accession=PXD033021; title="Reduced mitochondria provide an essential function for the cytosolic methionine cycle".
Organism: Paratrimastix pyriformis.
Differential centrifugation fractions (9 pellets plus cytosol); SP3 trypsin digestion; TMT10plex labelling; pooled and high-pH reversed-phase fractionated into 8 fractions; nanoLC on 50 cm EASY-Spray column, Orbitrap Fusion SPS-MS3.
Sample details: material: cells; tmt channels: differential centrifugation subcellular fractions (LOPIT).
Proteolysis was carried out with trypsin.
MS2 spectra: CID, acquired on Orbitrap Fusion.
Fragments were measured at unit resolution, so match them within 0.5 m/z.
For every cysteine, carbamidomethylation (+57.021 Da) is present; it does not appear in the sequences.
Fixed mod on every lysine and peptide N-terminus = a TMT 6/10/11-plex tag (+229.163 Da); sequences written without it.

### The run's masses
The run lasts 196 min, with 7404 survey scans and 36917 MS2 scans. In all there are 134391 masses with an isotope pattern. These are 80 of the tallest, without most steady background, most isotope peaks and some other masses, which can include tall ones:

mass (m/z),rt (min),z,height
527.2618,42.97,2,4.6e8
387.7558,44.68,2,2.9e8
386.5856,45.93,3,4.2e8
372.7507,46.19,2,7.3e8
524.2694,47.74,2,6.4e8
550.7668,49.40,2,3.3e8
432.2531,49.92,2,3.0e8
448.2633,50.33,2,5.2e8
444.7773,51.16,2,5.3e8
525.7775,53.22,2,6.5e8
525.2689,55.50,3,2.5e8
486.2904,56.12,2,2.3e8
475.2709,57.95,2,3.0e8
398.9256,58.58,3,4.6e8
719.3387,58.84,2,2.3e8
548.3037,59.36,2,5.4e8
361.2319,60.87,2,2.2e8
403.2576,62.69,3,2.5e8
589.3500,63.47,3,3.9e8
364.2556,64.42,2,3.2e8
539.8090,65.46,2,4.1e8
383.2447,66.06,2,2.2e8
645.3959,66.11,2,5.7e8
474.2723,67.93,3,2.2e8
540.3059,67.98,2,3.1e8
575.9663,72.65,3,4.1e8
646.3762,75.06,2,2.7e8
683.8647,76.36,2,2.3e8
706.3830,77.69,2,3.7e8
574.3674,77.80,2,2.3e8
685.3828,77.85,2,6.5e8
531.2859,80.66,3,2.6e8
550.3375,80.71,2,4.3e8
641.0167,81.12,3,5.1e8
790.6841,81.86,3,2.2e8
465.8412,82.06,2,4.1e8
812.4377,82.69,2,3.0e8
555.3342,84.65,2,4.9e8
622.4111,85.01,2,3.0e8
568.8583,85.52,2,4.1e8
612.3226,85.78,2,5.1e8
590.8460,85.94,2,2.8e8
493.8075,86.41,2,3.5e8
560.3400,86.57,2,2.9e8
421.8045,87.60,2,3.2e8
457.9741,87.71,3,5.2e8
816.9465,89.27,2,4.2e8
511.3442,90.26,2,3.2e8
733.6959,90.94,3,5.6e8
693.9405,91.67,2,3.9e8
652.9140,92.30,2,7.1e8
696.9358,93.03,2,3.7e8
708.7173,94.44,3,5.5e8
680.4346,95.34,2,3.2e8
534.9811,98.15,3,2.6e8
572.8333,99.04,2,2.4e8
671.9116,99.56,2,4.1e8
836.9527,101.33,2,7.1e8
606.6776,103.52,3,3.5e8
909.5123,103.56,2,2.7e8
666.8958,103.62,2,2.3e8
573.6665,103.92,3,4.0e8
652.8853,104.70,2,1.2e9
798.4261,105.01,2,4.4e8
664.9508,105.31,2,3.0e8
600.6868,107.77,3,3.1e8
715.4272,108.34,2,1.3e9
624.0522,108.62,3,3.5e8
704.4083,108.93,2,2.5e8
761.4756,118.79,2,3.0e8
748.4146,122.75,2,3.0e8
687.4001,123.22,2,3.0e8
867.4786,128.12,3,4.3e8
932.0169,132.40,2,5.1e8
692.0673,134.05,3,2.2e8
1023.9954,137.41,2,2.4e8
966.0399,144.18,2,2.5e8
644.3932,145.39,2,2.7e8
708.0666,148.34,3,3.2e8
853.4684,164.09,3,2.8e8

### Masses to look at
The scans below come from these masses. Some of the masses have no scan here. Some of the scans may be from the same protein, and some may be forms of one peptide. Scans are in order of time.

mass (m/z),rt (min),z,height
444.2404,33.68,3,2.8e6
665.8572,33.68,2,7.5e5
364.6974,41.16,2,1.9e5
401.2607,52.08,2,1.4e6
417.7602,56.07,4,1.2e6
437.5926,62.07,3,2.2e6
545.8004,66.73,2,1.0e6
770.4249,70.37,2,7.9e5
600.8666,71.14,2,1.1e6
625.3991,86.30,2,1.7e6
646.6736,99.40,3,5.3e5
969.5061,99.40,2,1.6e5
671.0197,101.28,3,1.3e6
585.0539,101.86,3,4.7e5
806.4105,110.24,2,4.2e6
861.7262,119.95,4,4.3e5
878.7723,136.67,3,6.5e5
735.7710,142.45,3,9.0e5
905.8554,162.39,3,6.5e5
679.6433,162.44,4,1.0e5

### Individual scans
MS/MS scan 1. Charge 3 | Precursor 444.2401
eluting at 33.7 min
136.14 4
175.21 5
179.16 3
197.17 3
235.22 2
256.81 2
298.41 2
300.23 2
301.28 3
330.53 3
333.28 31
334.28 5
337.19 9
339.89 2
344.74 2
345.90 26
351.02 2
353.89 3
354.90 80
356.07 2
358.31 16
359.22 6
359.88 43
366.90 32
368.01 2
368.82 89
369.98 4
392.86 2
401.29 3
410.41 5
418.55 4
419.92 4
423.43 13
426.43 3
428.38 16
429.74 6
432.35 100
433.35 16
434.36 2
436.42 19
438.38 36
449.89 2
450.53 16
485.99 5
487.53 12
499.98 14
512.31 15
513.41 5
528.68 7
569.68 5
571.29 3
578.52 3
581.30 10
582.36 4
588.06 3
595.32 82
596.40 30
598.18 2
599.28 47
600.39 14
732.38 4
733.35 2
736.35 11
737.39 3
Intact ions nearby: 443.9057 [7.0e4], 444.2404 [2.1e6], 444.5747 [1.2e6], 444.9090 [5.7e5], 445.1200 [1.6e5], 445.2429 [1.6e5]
Hits:
1) QPGSHYVGTR	near certain
Protein: DNA ligase (PAPYR_9787, A0ABQ8U7K5)
Peak annotations: y1 (175.21), y3 (333.28), y4 (432.35), y5 (595.32), y6 (732.38), y6²⁺ (366.90), y7²⁺ (410.41), y9²⁺ (487.53), b1 (358.31), b3 (512.31), b4 (599.28), b5 (736.35), b5²⁺ (368.82), b6²⁺ (450.53), b7²⁺ (499.98), b4-H2O (581.30), b5-H2O²⁺ (359.88), precursor-H2O³⁺ (438.38), immonium Y (136.14), b1 isotope (359.22), y4 isotope (433.35), b3 isotope (513.41), y5 isotope (596.40), b4 isotope (600.39), y6 isotope (733.35), b5 isotope (737.39)

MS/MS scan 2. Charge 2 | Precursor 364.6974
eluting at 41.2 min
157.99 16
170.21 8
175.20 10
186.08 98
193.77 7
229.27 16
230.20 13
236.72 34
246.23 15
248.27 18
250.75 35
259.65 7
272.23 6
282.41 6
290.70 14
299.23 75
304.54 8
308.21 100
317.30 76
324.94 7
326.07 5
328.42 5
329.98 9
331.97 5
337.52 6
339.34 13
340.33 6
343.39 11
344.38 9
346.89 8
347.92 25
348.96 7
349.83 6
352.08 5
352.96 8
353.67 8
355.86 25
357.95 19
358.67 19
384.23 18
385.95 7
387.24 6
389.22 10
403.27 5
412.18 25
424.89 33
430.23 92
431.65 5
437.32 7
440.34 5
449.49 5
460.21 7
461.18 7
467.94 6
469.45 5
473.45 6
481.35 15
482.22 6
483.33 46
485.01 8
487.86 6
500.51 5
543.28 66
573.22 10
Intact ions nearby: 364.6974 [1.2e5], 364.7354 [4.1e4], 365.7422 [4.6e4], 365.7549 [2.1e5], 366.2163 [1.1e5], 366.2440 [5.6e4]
Hits: none found

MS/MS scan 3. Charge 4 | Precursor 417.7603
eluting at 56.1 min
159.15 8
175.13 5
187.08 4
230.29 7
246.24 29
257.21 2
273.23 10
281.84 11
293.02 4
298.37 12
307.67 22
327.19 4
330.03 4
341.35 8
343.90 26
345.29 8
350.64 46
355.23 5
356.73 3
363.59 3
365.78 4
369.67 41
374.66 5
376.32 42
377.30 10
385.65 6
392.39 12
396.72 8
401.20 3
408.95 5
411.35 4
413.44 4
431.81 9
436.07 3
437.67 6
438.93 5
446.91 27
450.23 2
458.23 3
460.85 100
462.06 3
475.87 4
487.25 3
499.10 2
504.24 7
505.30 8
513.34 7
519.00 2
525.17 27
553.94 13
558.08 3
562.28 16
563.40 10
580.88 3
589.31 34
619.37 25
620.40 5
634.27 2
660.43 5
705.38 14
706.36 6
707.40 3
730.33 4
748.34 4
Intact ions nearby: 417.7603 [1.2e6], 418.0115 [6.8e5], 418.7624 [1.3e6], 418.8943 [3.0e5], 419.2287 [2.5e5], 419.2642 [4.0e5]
Hits:
1) KVPHEGWK	near certain
Protein: DNA ligase (PAPYR_9787, A0ABQ8U7K5)
Peak annotations: y1 (376.32), y2 (562.28), y2²⁺ (281.84), y3 (619.37), y4 (748.34), b2²⁺ (343.90), b3²⁺ (392.39), b4²⁺ (460.85), b4³⁺ (307.67), b5²⁺ (525.17), b5³⁺ (350.64), b6²⁺ (553.94), b6³⁺ (369.67), b7³⁺ (431.81), immonium W (159.15), y1 isotope (377.30), y3 isotope (620.40)

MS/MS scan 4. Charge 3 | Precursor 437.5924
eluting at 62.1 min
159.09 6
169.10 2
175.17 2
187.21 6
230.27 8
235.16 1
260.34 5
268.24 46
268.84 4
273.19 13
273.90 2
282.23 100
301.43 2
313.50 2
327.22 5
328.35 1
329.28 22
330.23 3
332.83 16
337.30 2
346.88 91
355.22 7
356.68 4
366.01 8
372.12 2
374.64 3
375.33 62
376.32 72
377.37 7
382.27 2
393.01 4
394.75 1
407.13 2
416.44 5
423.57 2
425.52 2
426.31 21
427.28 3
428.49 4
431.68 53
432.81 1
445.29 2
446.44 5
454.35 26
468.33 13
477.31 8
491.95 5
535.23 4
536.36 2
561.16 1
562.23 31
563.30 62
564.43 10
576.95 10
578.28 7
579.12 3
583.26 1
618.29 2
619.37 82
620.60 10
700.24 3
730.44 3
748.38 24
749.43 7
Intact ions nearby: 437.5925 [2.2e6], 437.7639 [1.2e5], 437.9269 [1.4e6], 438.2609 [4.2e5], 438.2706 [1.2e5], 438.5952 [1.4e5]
Compared with scan 3, the neutral mass is about 357.26 Da lighter. Shared peaks include scan 3's y1, y2, y3 and y4. Moved by the same mass, divided by the ion's charge: that scan's b5²⁺ to 346.88 (b4²⁺ here), b6²⁺ to 375.33 (b5²⁺ here).
Hits:
1) VPHEGWK	near certain
Protein: DNA ligase (PAPYR_9787, A0ABQ8U7K5)
Peak annotations: y1 (376.32), y2 (562.23), y3 (619.37), y4 (748.38), y6²⁺ (491.95), b1 (329.28), b2 (426.31), b3 (563.30), b4²⁺ (346.88), b5²⁺ (375.33), b6²⁺ (468.33), y4-H2O (730.44), precursor-H2O³⁺ (431.68), immonium W (159.09), y1 isotope (377.37), b2 isotope (427.28), b3 isotope (564.43)

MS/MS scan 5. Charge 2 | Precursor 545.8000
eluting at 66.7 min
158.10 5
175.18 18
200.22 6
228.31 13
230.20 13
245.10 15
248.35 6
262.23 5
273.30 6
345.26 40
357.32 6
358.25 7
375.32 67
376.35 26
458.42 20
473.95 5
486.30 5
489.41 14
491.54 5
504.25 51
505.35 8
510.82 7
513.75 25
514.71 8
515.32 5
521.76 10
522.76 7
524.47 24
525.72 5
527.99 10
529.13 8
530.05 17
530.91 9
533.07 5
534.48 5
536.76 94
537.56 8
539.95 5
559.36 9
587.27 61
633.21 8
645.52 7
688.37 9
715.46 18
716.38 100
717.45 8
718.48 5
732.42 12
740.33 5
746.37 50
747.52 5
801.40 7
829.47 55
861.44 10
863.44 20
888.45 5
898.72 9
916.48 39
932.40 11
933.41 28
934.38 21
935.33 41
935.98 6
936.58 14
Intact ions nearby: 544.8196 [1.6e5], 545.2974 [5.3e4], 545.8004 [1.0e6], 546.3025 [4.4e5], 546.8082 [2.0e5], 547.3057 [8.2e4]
Hits:
1) DLEEISR	near certain
Protein: Dynein heavy chain 1 (PAPYR_1981, A0ABQ8UXC6)
Peak annotations: y1 (175.18), y2 (262.23), y3 (375.32), y4 (504.25), y6 (746.37), b1 (345.26), b2 (458.42), b3 (587.27), b4 (716.38), b5 (829.47), b6 (916.48), y1-NH3 (158.10), y2-NH3 (245.10), y3-H2O (357.32), y3-NH3 (358.25), y4-H2O (486.30), a3 (559.36), a4 (688.37), precursor-H2O²⁺ (536.76), y4 isotope (505.35), b4 isotope (717.45), y6 isotope (747.52)

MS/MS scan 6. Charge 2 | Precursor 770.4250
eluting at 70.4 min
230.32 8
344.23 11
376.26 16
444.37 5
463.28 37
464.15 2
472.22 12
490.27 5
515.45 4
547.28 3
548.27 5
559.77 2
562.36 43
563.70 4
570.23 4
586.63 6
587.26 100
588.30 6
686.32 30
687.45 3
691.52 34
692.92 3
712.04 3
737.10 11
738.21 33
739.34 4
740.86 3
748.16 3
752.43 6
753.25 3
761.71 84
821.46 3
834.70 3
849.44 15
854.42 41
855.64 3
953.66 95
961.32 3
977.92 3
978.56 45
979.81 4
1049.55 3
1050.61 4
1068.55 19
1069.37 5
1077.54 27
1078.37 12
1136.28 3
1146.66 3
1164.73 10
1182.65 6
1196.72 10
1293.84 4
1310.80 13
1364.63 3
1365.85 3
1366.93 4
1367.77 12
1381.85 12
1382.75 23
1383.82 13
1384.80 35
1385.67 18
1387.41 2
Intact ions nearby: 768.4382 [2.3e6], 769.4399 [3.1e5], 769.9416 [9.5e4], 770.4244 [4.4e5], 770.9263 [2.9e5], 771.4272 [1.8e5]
Hits:
1) NQDVYEVSK	near certain
Protein: Dynein heavy chain 1 (PAPYR_1981, A0ABQ8UXC6)
Peak annotations: y1 (376.26), y2 (463.28), y3 (562.36), y4 (691.52), y5 (854.42), y6 (953.66), y7 (1068.55), y8 (1196.72), b1 (344.23), b2 (472.22), b3 (587.26), b4 (686.32), b5 (849.44), b6 (978.56), b7 (1077.54), b8 (1164.73), y7-H2O (1050.61), b3-NH3 (570.23), b8-H2O (1146.66), a2 (444.37), a5 (821.46), a7 (1049.55), precursor-H2O²⁺ (761.71), y2 isotope (464.15), b3 isotope (588.30), b4 isotope (687.45), y7 isotope (1069.37), b7 isotope (1078.37)

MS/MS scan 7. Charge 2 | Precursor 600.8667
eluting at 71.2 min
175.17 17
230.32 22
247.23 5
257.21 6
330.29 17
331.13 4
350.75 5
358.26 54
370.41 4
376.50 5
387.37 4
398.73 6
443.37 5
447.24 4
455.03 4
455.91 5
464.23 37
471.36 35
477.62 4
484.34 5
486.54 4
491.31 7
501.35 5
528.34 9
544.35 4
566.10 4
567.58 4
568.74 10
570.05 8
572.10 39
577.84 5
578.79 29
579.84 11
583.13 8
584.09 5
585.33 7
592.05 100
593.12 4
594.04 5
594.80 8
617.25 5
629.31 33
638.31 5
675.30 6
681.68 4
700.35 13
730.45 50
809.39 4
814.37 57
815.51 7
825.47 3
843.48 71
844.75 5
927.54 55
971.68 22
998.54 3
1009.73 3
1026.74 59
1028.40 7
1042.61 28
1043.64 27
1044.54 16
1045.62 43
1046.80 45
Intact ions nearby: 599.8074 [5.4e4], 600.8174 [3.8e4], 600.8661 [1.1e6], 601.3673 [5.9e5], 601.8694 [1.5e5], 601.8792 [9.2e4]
Hits:
1) QLTGANLVR	near certain
Protein: Signal recognition particle 14 kDa protein (PAPYR_5920, A0ABQ8UGI8)
Peak annotations: y1 (175.17), y3 (387.37), y4 (501.35), y6 (629.31), y7 (730.45), y8 (843.48), b1 (358.26), b2 (471.36), b5 (700.35), b6 (814.37), b7 (927.54), b8 (1026.74), y2-NH3 (257.21), y4-NH3 (484.34), y8-H2O (825.47), a1 (330.29), a2 (443.37), a3 (544.35), y5 or b3 (572.10), precursor-H2O²⁺ (592.05), b6 isotope (815.51)

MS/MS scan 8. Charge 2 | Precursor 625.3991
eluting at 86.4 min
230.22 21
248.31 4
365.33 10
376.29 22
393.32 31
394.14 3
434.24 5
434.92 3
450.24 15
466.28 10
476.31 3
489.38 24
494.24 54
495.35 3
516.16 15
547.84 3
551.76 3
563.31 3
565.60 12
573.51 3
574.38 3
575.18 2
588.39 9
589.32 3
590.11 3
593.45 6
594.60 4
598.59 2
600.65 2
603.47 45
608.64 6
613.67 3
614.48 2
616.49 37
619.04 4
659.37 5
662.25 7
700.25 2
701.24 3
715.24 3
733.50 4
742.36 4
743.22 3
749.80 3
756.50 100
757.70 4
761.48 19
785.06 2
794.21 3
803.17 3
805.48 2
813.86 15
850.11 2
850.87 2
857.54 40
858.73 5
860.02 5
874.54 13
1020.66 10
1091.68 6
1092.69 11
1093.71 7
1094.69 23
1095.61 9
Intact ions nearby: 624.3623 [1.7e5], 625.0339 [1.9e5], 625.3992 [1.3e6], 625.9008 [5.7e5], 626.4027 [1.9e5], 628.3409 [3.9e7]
Hits:
1) YTPAVLK	near certain
Protein: Dynein heavy chain 1 (PAPYR_1981, A0ABQ8UXC6)
Peak annotations: y1 (376.29), y2 (489.38), y3 (588.39), y4 (659.37), y5 (756.50), y6 (857.54), b1 (393.32), b2 (494.24), b5 (761.48), b6 (874.54), b2-H2O (476.31), a1 (365.33), a2 (466.28), a3 (563.31), precursor-H2O²⁺ (616.49), b1 isotope (394.14), b2 isotope (495.35), y3 isotope (589.32), y6 isotope (858.73)

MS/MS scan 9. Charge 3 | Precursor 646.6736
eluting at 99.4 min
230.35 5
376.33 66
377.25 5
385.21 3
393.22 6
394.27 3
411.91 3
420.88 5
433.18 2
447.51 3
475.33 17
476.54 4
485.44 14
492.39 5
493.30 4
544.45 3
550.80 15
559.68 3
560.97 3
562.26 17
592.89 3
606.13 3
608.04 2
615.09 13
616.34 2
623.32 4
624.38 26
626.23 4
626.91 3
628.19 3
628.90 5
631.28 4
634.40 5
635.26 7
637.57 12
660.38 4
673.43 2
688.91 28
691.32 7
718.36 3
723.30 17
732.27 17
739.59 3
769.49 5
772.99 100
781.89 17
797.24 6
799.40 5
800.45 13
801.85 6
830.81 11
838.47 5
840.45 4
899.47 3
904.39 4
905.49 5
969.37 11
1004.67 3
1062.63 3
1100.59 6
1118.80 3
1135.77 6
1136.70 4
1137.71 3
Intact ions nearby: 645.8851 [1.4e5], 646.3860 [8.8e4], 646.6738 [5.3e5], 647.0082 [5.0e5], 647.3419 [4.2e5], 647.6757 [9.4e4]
Hits:
1) QDPAQAEMFESVK	near certain
Protein: Dynein heavy chain 1 (PAPYR_1981, A0ABQ8UXC6)
Peak annotations: y1 (376.33), y2 (475.33), y3 (562.26), y4 (691.32), y5 (838.47), b5 (769.49), b6 (840.45), b8 (1100.59), b8²⁺ (550.80), b9²⁺ (624.38), b10²⁺ (688.91), b11²⁺ (732.27), b4-H2O (623.32), b9-H2O²⁺ (615.09), b11-H2O²⁺ (723.30), b12-H2O²⁺ (772.99), y6²⁺ or b7²⁺ (485.44), b12²⁺ or y12-H2O²⁺ (781.89), b7 or y6 (969.37), y1 isotope (377.25)

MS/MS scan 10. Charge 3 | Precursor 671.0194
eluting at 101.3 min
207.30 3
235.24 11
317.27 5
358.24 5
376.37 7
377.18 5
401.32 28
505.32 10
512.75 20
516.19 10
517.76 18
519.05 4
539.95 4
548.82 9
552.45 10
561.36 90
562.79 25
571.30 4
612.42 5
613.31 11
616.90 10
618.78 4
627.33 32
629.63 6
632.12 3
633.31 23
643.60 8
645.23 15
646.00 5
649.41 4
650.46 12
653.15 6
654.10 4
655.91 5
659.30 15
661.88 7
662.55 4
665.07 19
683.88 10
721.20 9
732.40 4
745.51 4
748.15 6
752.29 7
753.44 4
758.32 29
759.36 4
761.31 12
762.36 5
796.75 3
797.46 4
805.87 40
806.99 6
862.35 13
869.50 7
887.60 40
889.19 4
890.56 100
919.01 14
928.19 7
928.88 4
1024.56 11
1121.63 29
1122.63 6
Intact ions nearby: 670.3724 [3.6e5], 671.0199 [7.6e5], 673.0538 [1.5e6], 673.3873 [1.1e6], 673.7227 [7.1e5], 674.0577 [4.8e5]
Hits:
1) QFQQEPHELEDILR	near certain
Protein: Dynein heavy chain 1 (PAPYR_1981, A0ABQ8UXC6)
Peak annotations: y3 (401.32), y4 (516.19), y5 (645.23), y6 (758.32), y7 (887.60), y8 (1024.56), y8²⁺ (512.75), y9 (1121.63), y9²⁺ (561.36), b1 (358.24), b2 (505.32), b3 (633.31), b4 (761.31), b5 (890.56), b7²⁺ (562.79), b8²⁺ (627.33), b9²⁺ (683.88), b11²⁺ (805.87), b12²⁺ (862.35), b13²⁺ (919.01), y7-H2O (869.50), y10-H2O²⁺ (616.90), precursor-H2O³⁺ (665.07), y6 isotope (759.36), b4 isotope (762.36), y9 isotope (1122.63)

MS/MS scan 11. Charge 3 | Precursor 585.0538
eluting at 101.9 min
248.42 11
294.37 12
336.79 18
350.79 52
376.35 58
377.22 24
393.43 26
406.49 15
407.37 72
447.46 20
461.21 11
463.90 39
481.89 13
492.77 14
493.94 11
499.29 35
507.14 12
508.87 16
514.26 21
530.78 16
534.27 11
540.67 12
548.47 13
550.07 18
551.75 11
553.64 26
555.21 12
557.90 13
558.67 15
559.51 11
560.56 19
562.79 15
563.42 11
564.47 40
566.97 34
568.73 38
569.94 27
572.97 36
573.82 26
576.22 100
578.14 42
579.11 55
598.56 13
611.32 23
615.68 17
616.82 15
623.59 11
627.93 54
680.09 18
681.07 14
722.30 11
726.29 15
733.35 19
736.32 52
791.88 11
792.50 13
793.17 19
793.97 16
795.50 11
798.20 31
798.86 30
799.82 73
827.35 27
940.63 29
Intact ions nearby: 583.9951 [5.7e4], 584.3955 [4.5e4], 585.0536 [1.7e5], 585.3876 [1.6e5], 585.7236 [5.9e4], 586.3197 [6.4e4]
Hits:
1) KLILTQVPNLR	near certain
Protein: Dynein heavy chain 1 (PAPYR_1981, A0ABQ8UXC6)
Peak annotations: y4 (499.29), y5 (598.56), y6 (726.29), y7 (827.35), y8 (940.63), b1²⁺ (294.37), b2²⁺ (350.79), b3²⁺ (407.37), b4²⁺ (463.90), b7²⁺ (627.93), b3-H2O (795.50)

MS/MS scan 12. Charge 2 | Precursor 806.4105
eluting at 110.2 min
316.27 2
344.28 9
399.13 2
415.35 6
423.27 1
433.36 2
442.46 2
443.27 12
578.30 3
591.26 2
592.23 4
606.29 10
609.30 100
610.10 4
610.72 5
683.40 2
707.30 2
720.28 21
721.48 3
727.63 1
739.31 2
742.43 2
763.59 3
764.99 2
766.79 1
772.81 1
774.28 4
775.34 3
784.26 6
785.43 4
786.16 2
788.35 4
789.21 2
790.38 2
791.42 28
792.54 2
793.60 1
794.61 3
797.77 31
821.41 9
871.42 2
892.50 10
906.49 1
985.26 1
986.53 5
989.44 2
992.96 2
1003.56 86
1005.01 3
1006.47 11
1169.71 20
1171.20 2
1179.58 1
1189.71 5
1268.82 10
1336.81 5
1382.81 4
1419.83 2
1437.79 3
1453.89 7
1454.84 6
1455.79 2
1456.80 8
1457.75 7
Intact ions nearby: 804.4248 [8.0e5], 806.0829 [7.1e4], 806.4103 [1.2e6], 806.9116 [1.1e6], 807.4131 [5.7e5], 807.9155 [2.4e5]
Hits:
1) NVYNAPDWFTR	near certain
Protein: DNA ligase (PAPYR_9787, A0ABQ8U7K5)
Peak annotations: y3 (423.27), y4 (609.30), y6 (821.41), y7 (892.50), y8 (1006.47), y9 (1169.71), y10 (1268.82), b1 (344.28), b2 (443.27), b3 (606.29), b4 (720.28), b5 (791.42), b7 (1003.56), b8 (1189.71), b9 (1336.81), b10 (1437.79), y4-H2O (591.26), y4-NH3 (592.23), y5-NH3 (707.30), b6-NH3 (871.42), b7-NH3 (986.53), a1 (316.27), a2 (415.35), a3 (578.30), precursor-H2O²⁺ (797.77), y4 isotope (610.10), b5 isotope (792.54)

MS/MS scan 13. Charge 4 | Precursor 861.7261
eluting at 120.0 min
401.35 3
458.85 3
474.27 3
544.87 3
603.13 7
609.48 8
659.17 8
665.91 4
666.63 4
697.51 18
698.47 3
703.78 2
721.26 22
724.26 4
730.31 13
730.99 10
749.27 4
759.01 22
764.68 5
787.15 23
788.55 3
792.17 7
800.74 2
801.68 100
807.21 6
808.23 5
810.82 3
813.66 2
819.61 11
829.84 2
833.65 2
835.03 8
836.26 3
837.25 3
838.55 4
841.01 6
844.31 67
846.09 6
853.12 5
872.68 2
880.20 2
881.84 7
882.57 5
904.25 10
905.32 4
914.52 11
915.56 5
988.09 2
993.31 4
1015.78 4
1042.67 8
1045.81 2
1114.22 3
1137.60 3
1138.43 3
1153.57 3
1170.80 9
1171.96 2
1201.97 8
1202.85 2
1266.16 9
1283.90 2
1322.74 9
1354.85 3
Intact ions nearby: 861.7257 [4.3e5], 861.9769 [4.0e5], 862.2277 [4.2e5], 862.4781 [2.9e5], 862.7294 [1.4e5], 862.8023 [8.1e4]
Hits:
1) SKLEATELELPHPADALQQIPTEAEVR	near certain
Protein: Dynein heavy chain 1 (PAPYR_1981, A0ABQ8UXC6)
Peak annotations: y4 (474.27), y8 (914.52), y9 (1042.67), y10 (1170.80), y11 (1283.90), y12 (1354.85), y15²⁺ (819.61), y18²⁺ (993.31), y20²⁺ (1114.22), b9²⁺ (730.31), b10²⁺ (787.15), b12²⁺ (904.25), b14²⁺ (988.09), b14³⁺ (659.17), b15²⁺ (1045.81), b15³⁺ (697.51), b16³⁺ (721.26), b17³⁺ (759.01), b18²⁺ (1201.97), b19²⁺ (1266.16), b19³⁺ (844.31), b20²⁺ (1322.74), y7 or b18³⁺ (801.68), y8 isotope (915.56), y10 isotope (1171.96)

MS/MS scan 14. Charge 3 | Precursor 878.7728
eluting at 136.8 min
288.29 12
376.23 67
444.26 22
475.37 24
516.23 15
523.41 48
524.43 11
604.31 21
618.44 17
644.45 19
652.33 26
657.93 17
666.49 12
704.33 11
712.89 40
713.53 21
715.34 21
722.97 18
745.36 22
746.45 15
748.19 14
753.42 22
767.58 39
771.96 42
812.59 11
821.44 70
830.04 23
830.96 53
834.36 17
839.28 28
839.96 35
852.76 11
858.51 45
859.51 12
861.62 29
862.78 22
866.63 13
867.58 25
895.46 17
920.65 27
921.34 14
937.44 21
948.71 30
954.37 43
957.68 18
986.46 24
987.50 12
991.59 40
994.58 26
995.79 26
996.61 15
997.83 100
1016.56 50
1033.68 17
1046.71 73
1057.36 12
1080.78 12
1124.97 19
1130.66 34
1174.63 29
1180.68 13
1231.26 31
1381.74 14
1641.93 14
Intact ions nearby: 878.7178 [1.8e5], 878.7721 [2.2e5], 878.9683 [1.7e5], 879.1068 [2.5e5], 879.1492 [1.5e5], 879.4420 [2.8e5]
Hits:
1) MYPTTYEESMNTVLTQEVIR	very likely
Protein: Dynein heavy chain 1 (PAPYR_1981, A0ABQ8UXC6)
Peak annotations: y2 (288.29), y4 (516.23), y5 (644.45), y6 (745.36), y7 (858.51), y8 (957.68), y11²⁺ (652.33), b6 (986.46), b9²⁺ (666.49), b12²⁺ (839.28), b15²⁺ (995.79), b17²⁺ (1124.97), b4-H2O (704.33), b10-H2O²⁺ (722.97), y7 isotope (859.51), b6 isotope (987.50)

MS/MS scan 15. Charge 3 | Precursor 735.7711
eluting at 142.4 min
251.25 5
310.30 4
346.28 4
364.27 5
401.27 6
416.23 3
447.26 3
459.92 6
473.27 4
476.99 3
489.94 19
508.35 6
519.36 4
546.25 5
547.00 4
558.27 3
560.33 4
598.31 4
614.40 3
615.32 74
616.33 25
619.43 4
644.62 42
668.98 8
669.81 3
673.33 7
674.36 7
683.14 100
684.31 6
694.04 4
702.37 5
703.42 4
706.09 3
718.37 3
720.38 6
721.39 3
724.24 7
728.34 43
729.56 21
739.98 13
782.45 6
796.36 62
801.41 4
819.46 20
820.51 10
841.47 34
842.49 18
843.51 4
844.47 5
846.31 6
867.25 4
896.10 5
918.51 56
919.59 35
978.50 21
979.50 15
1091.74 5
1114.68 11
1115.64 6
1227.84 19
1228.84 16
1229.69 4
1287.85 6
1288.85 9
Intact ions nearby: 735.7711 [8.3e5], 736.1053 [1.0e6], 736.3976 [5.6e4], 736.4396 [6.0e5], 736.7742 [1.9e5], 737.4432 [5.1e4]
Hits:
1) ELFTVVPVIHLIPTQNR	near certain
Protein: Dynein heavy chain 1 (PAPYR_1981, A0ABQ8UXC6)
Peak annotations: y5 (615.32), y6 (728.34), y7 (841.47), y8 (978.50), y8²⁺ (489.94), y9 (1091.74), y9²⁺ (546.25), y11 (1287.85), y11²⁺ (644.62), y12²⁺ (694.04), b3 (619.43), b4 (720.38), b5 (819.46), b6 (918.51), b8 (1114.68), b9 (1227.84), b9²⁺ (614.40), b10²⁺ (683.14), b12²⁺ (796.36), b13²⁺ (844.47), y5-NH3 (598.31), b4-H2O (702.37), b5-H2O (801.41), y5 isotope (616.33), b4 isotope (721.39), b5 isotope (820.51), y7 isotope (842.49), b6 isotope (919.59), y8 isotope (979.50), b8 isotope (1115.64), b9 isotope (1228.84)

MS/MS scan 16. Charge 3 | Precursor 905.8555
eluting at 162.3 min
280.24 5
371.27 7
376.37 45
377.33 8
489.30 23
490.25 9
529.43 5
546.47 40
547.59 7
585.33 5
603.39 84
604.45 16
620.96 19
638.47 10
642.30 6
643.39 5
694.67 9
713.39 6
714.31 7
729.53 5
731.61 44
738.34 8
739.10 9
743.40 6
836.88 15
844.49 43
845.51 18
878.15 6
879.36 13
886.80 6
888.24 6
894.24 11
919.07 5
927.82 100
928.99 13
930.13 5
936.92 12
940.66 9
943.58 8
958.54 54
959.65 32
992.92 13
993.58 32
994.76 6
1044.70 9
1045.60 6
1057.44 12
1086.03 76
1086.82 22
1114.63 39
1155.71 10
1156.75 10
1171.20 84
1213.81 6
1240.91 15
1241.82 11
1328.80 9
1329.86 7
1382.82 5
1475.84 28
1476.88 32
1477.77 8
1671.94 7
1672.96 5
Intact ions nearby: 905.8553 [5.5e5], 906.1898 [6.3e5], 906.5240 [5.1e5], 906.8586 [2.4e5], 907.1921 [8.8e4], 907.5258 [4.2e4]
Hits:
1) LWLTSQPSADFPVTVLQGGIK	near certain
Protein: Dynein heavy chain 1 (PAPYR_1981, A0ABQ8UXC6)
Peak annotations: y1 (376.37), y2 (489.30), y3 (546.47), y4 (603.39), y5 (731.61), y6 (844.49), y8 (1044.70), y10 (1240.91), y10²⁺ (620.96), y11²⁺ (694.67), y15²⁺ (879.36), b3 (642.30), b6 (958.54), b9 (1213.81), b10 (1328.80), b11 (1475.84), b11²⁺ (738.34), b13 (1671.94), b13²⁺ (836.88), b15²⁺ (936.92), b16²⁺ (992.92), b17²⁺ (1057.44), b18²⁺ (1086.03), y4-H2O (585.33), y5-H2O (713.39), b6-H2O (940.66), b11-H2O²⁺ (729.53), b14-H2O²⁺ (878.15), b15-H2O²⁺ (927.82), y7 or y16²⁺ (943.58), y1 isotope (377.33), y2 isotope (490.25), y3 isotope (547.59), y4 isotope (604.45), y6 isotope (845.51), b6 isotope (959.65), y8 isotope (1045.60), y10 isotope (1241.82), b10 isotope (1329.86), b13 isotope (1672.96)

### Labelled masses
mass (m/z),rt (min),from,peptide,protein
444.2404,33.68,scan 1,QPGSHYVGTR,DNA ligase (A0ABQ8U7K5)
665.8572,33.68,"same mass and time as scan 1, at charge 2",QPGSHYVGTR,DNA ligase (A0ABQ8U7K5)
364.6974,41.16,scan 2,unassigned,-
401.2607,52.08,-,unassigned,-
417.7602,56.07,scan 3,KVPHEGWK,DNA ligase (A0ABQ8U7K5)
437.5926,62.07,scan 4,VPHEGWK,DNA ligase (A0ABQ8U7K5)
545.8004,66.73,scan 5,DLEEISR,Dynein heavy chain 1 (A0ABQ8UXC6)
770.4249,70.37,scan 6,NQDVYEVSK,Dynein heavy chain 1 (A0ABQ8UXC6)
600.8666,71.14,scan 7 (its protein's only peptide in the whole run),QLTGANLVR,Signal recognition particle 14 kDa protein (A0ABQ8UGI8) (rests on one peptide)
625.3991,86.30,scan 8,YTPAVLK,Dynein heavy chain 1 (A0ABQ8UXC6)
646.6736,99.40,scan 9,QDPAQAEMFESVK,Dynein heavy chain 1 (A0ABQ8UXC6)
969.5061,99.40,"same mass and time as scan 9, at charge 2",QDPAQAEMFESVK,Dynein heavy chain 1 (A0ABQ8UXC6)
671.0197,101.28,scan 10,QFQQEPHELEDILR,Dynein heavy chain 1 (A0ABQ8UXC6)
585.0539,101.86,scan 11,KLILTQVPNLR,Dynein heavy chain 1 (A0ABQ8UXC6)
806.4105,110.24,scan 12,NVYNAPDWFTR,DNA ligase (A0ABQ8U7K5)
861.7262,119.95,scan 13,SKLEATELELPHPADALQQIPTEAEVR,Dynein heavy chain 1 (A0ABQ8UXC6)
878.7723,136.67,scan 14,MYPTTYEESMNTVLTQEVIR,Dynein heavy chain 1 (A0ABQ8UXC6)
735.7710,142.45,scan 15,ELFTVVPVIHLIPTQNR,Dynein heavy chain 1 (A0ABQ8UXC6)
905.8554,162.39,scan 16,LWLTSQPSADFPVTVLQGGIK,Dynein heavy chain 1 (A0ABQ8UXC6)
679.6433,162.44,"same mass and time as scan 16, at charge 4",LWLTSQPSADFPVTVLQGGIK,Dynein heavy chain 1 (A0ABQ8UXC6)

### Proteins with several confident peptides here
- Scans 1, 3, 4 and 12: 4 peptides of DNA ligase (PAPYR_9787, A0ABQ8U7K5). These scans cover residues 116-126, 154-161 and 237-246 of its 336 residues.
- Scans 5, 6, 8, 9, 10, 11, 13, 14, 15 and 16: 10 peptides of Dynein heavy chain 1 (PAPYR_1981, A0ABQ8UXC6). These scans cover residues 405-417, 536-544, 802-815, 2289-2299, 2900-2926, 3099-3105, 3946-3966, 4196-4215, 4243-4249 and 4372-4388 of its 4447 residues.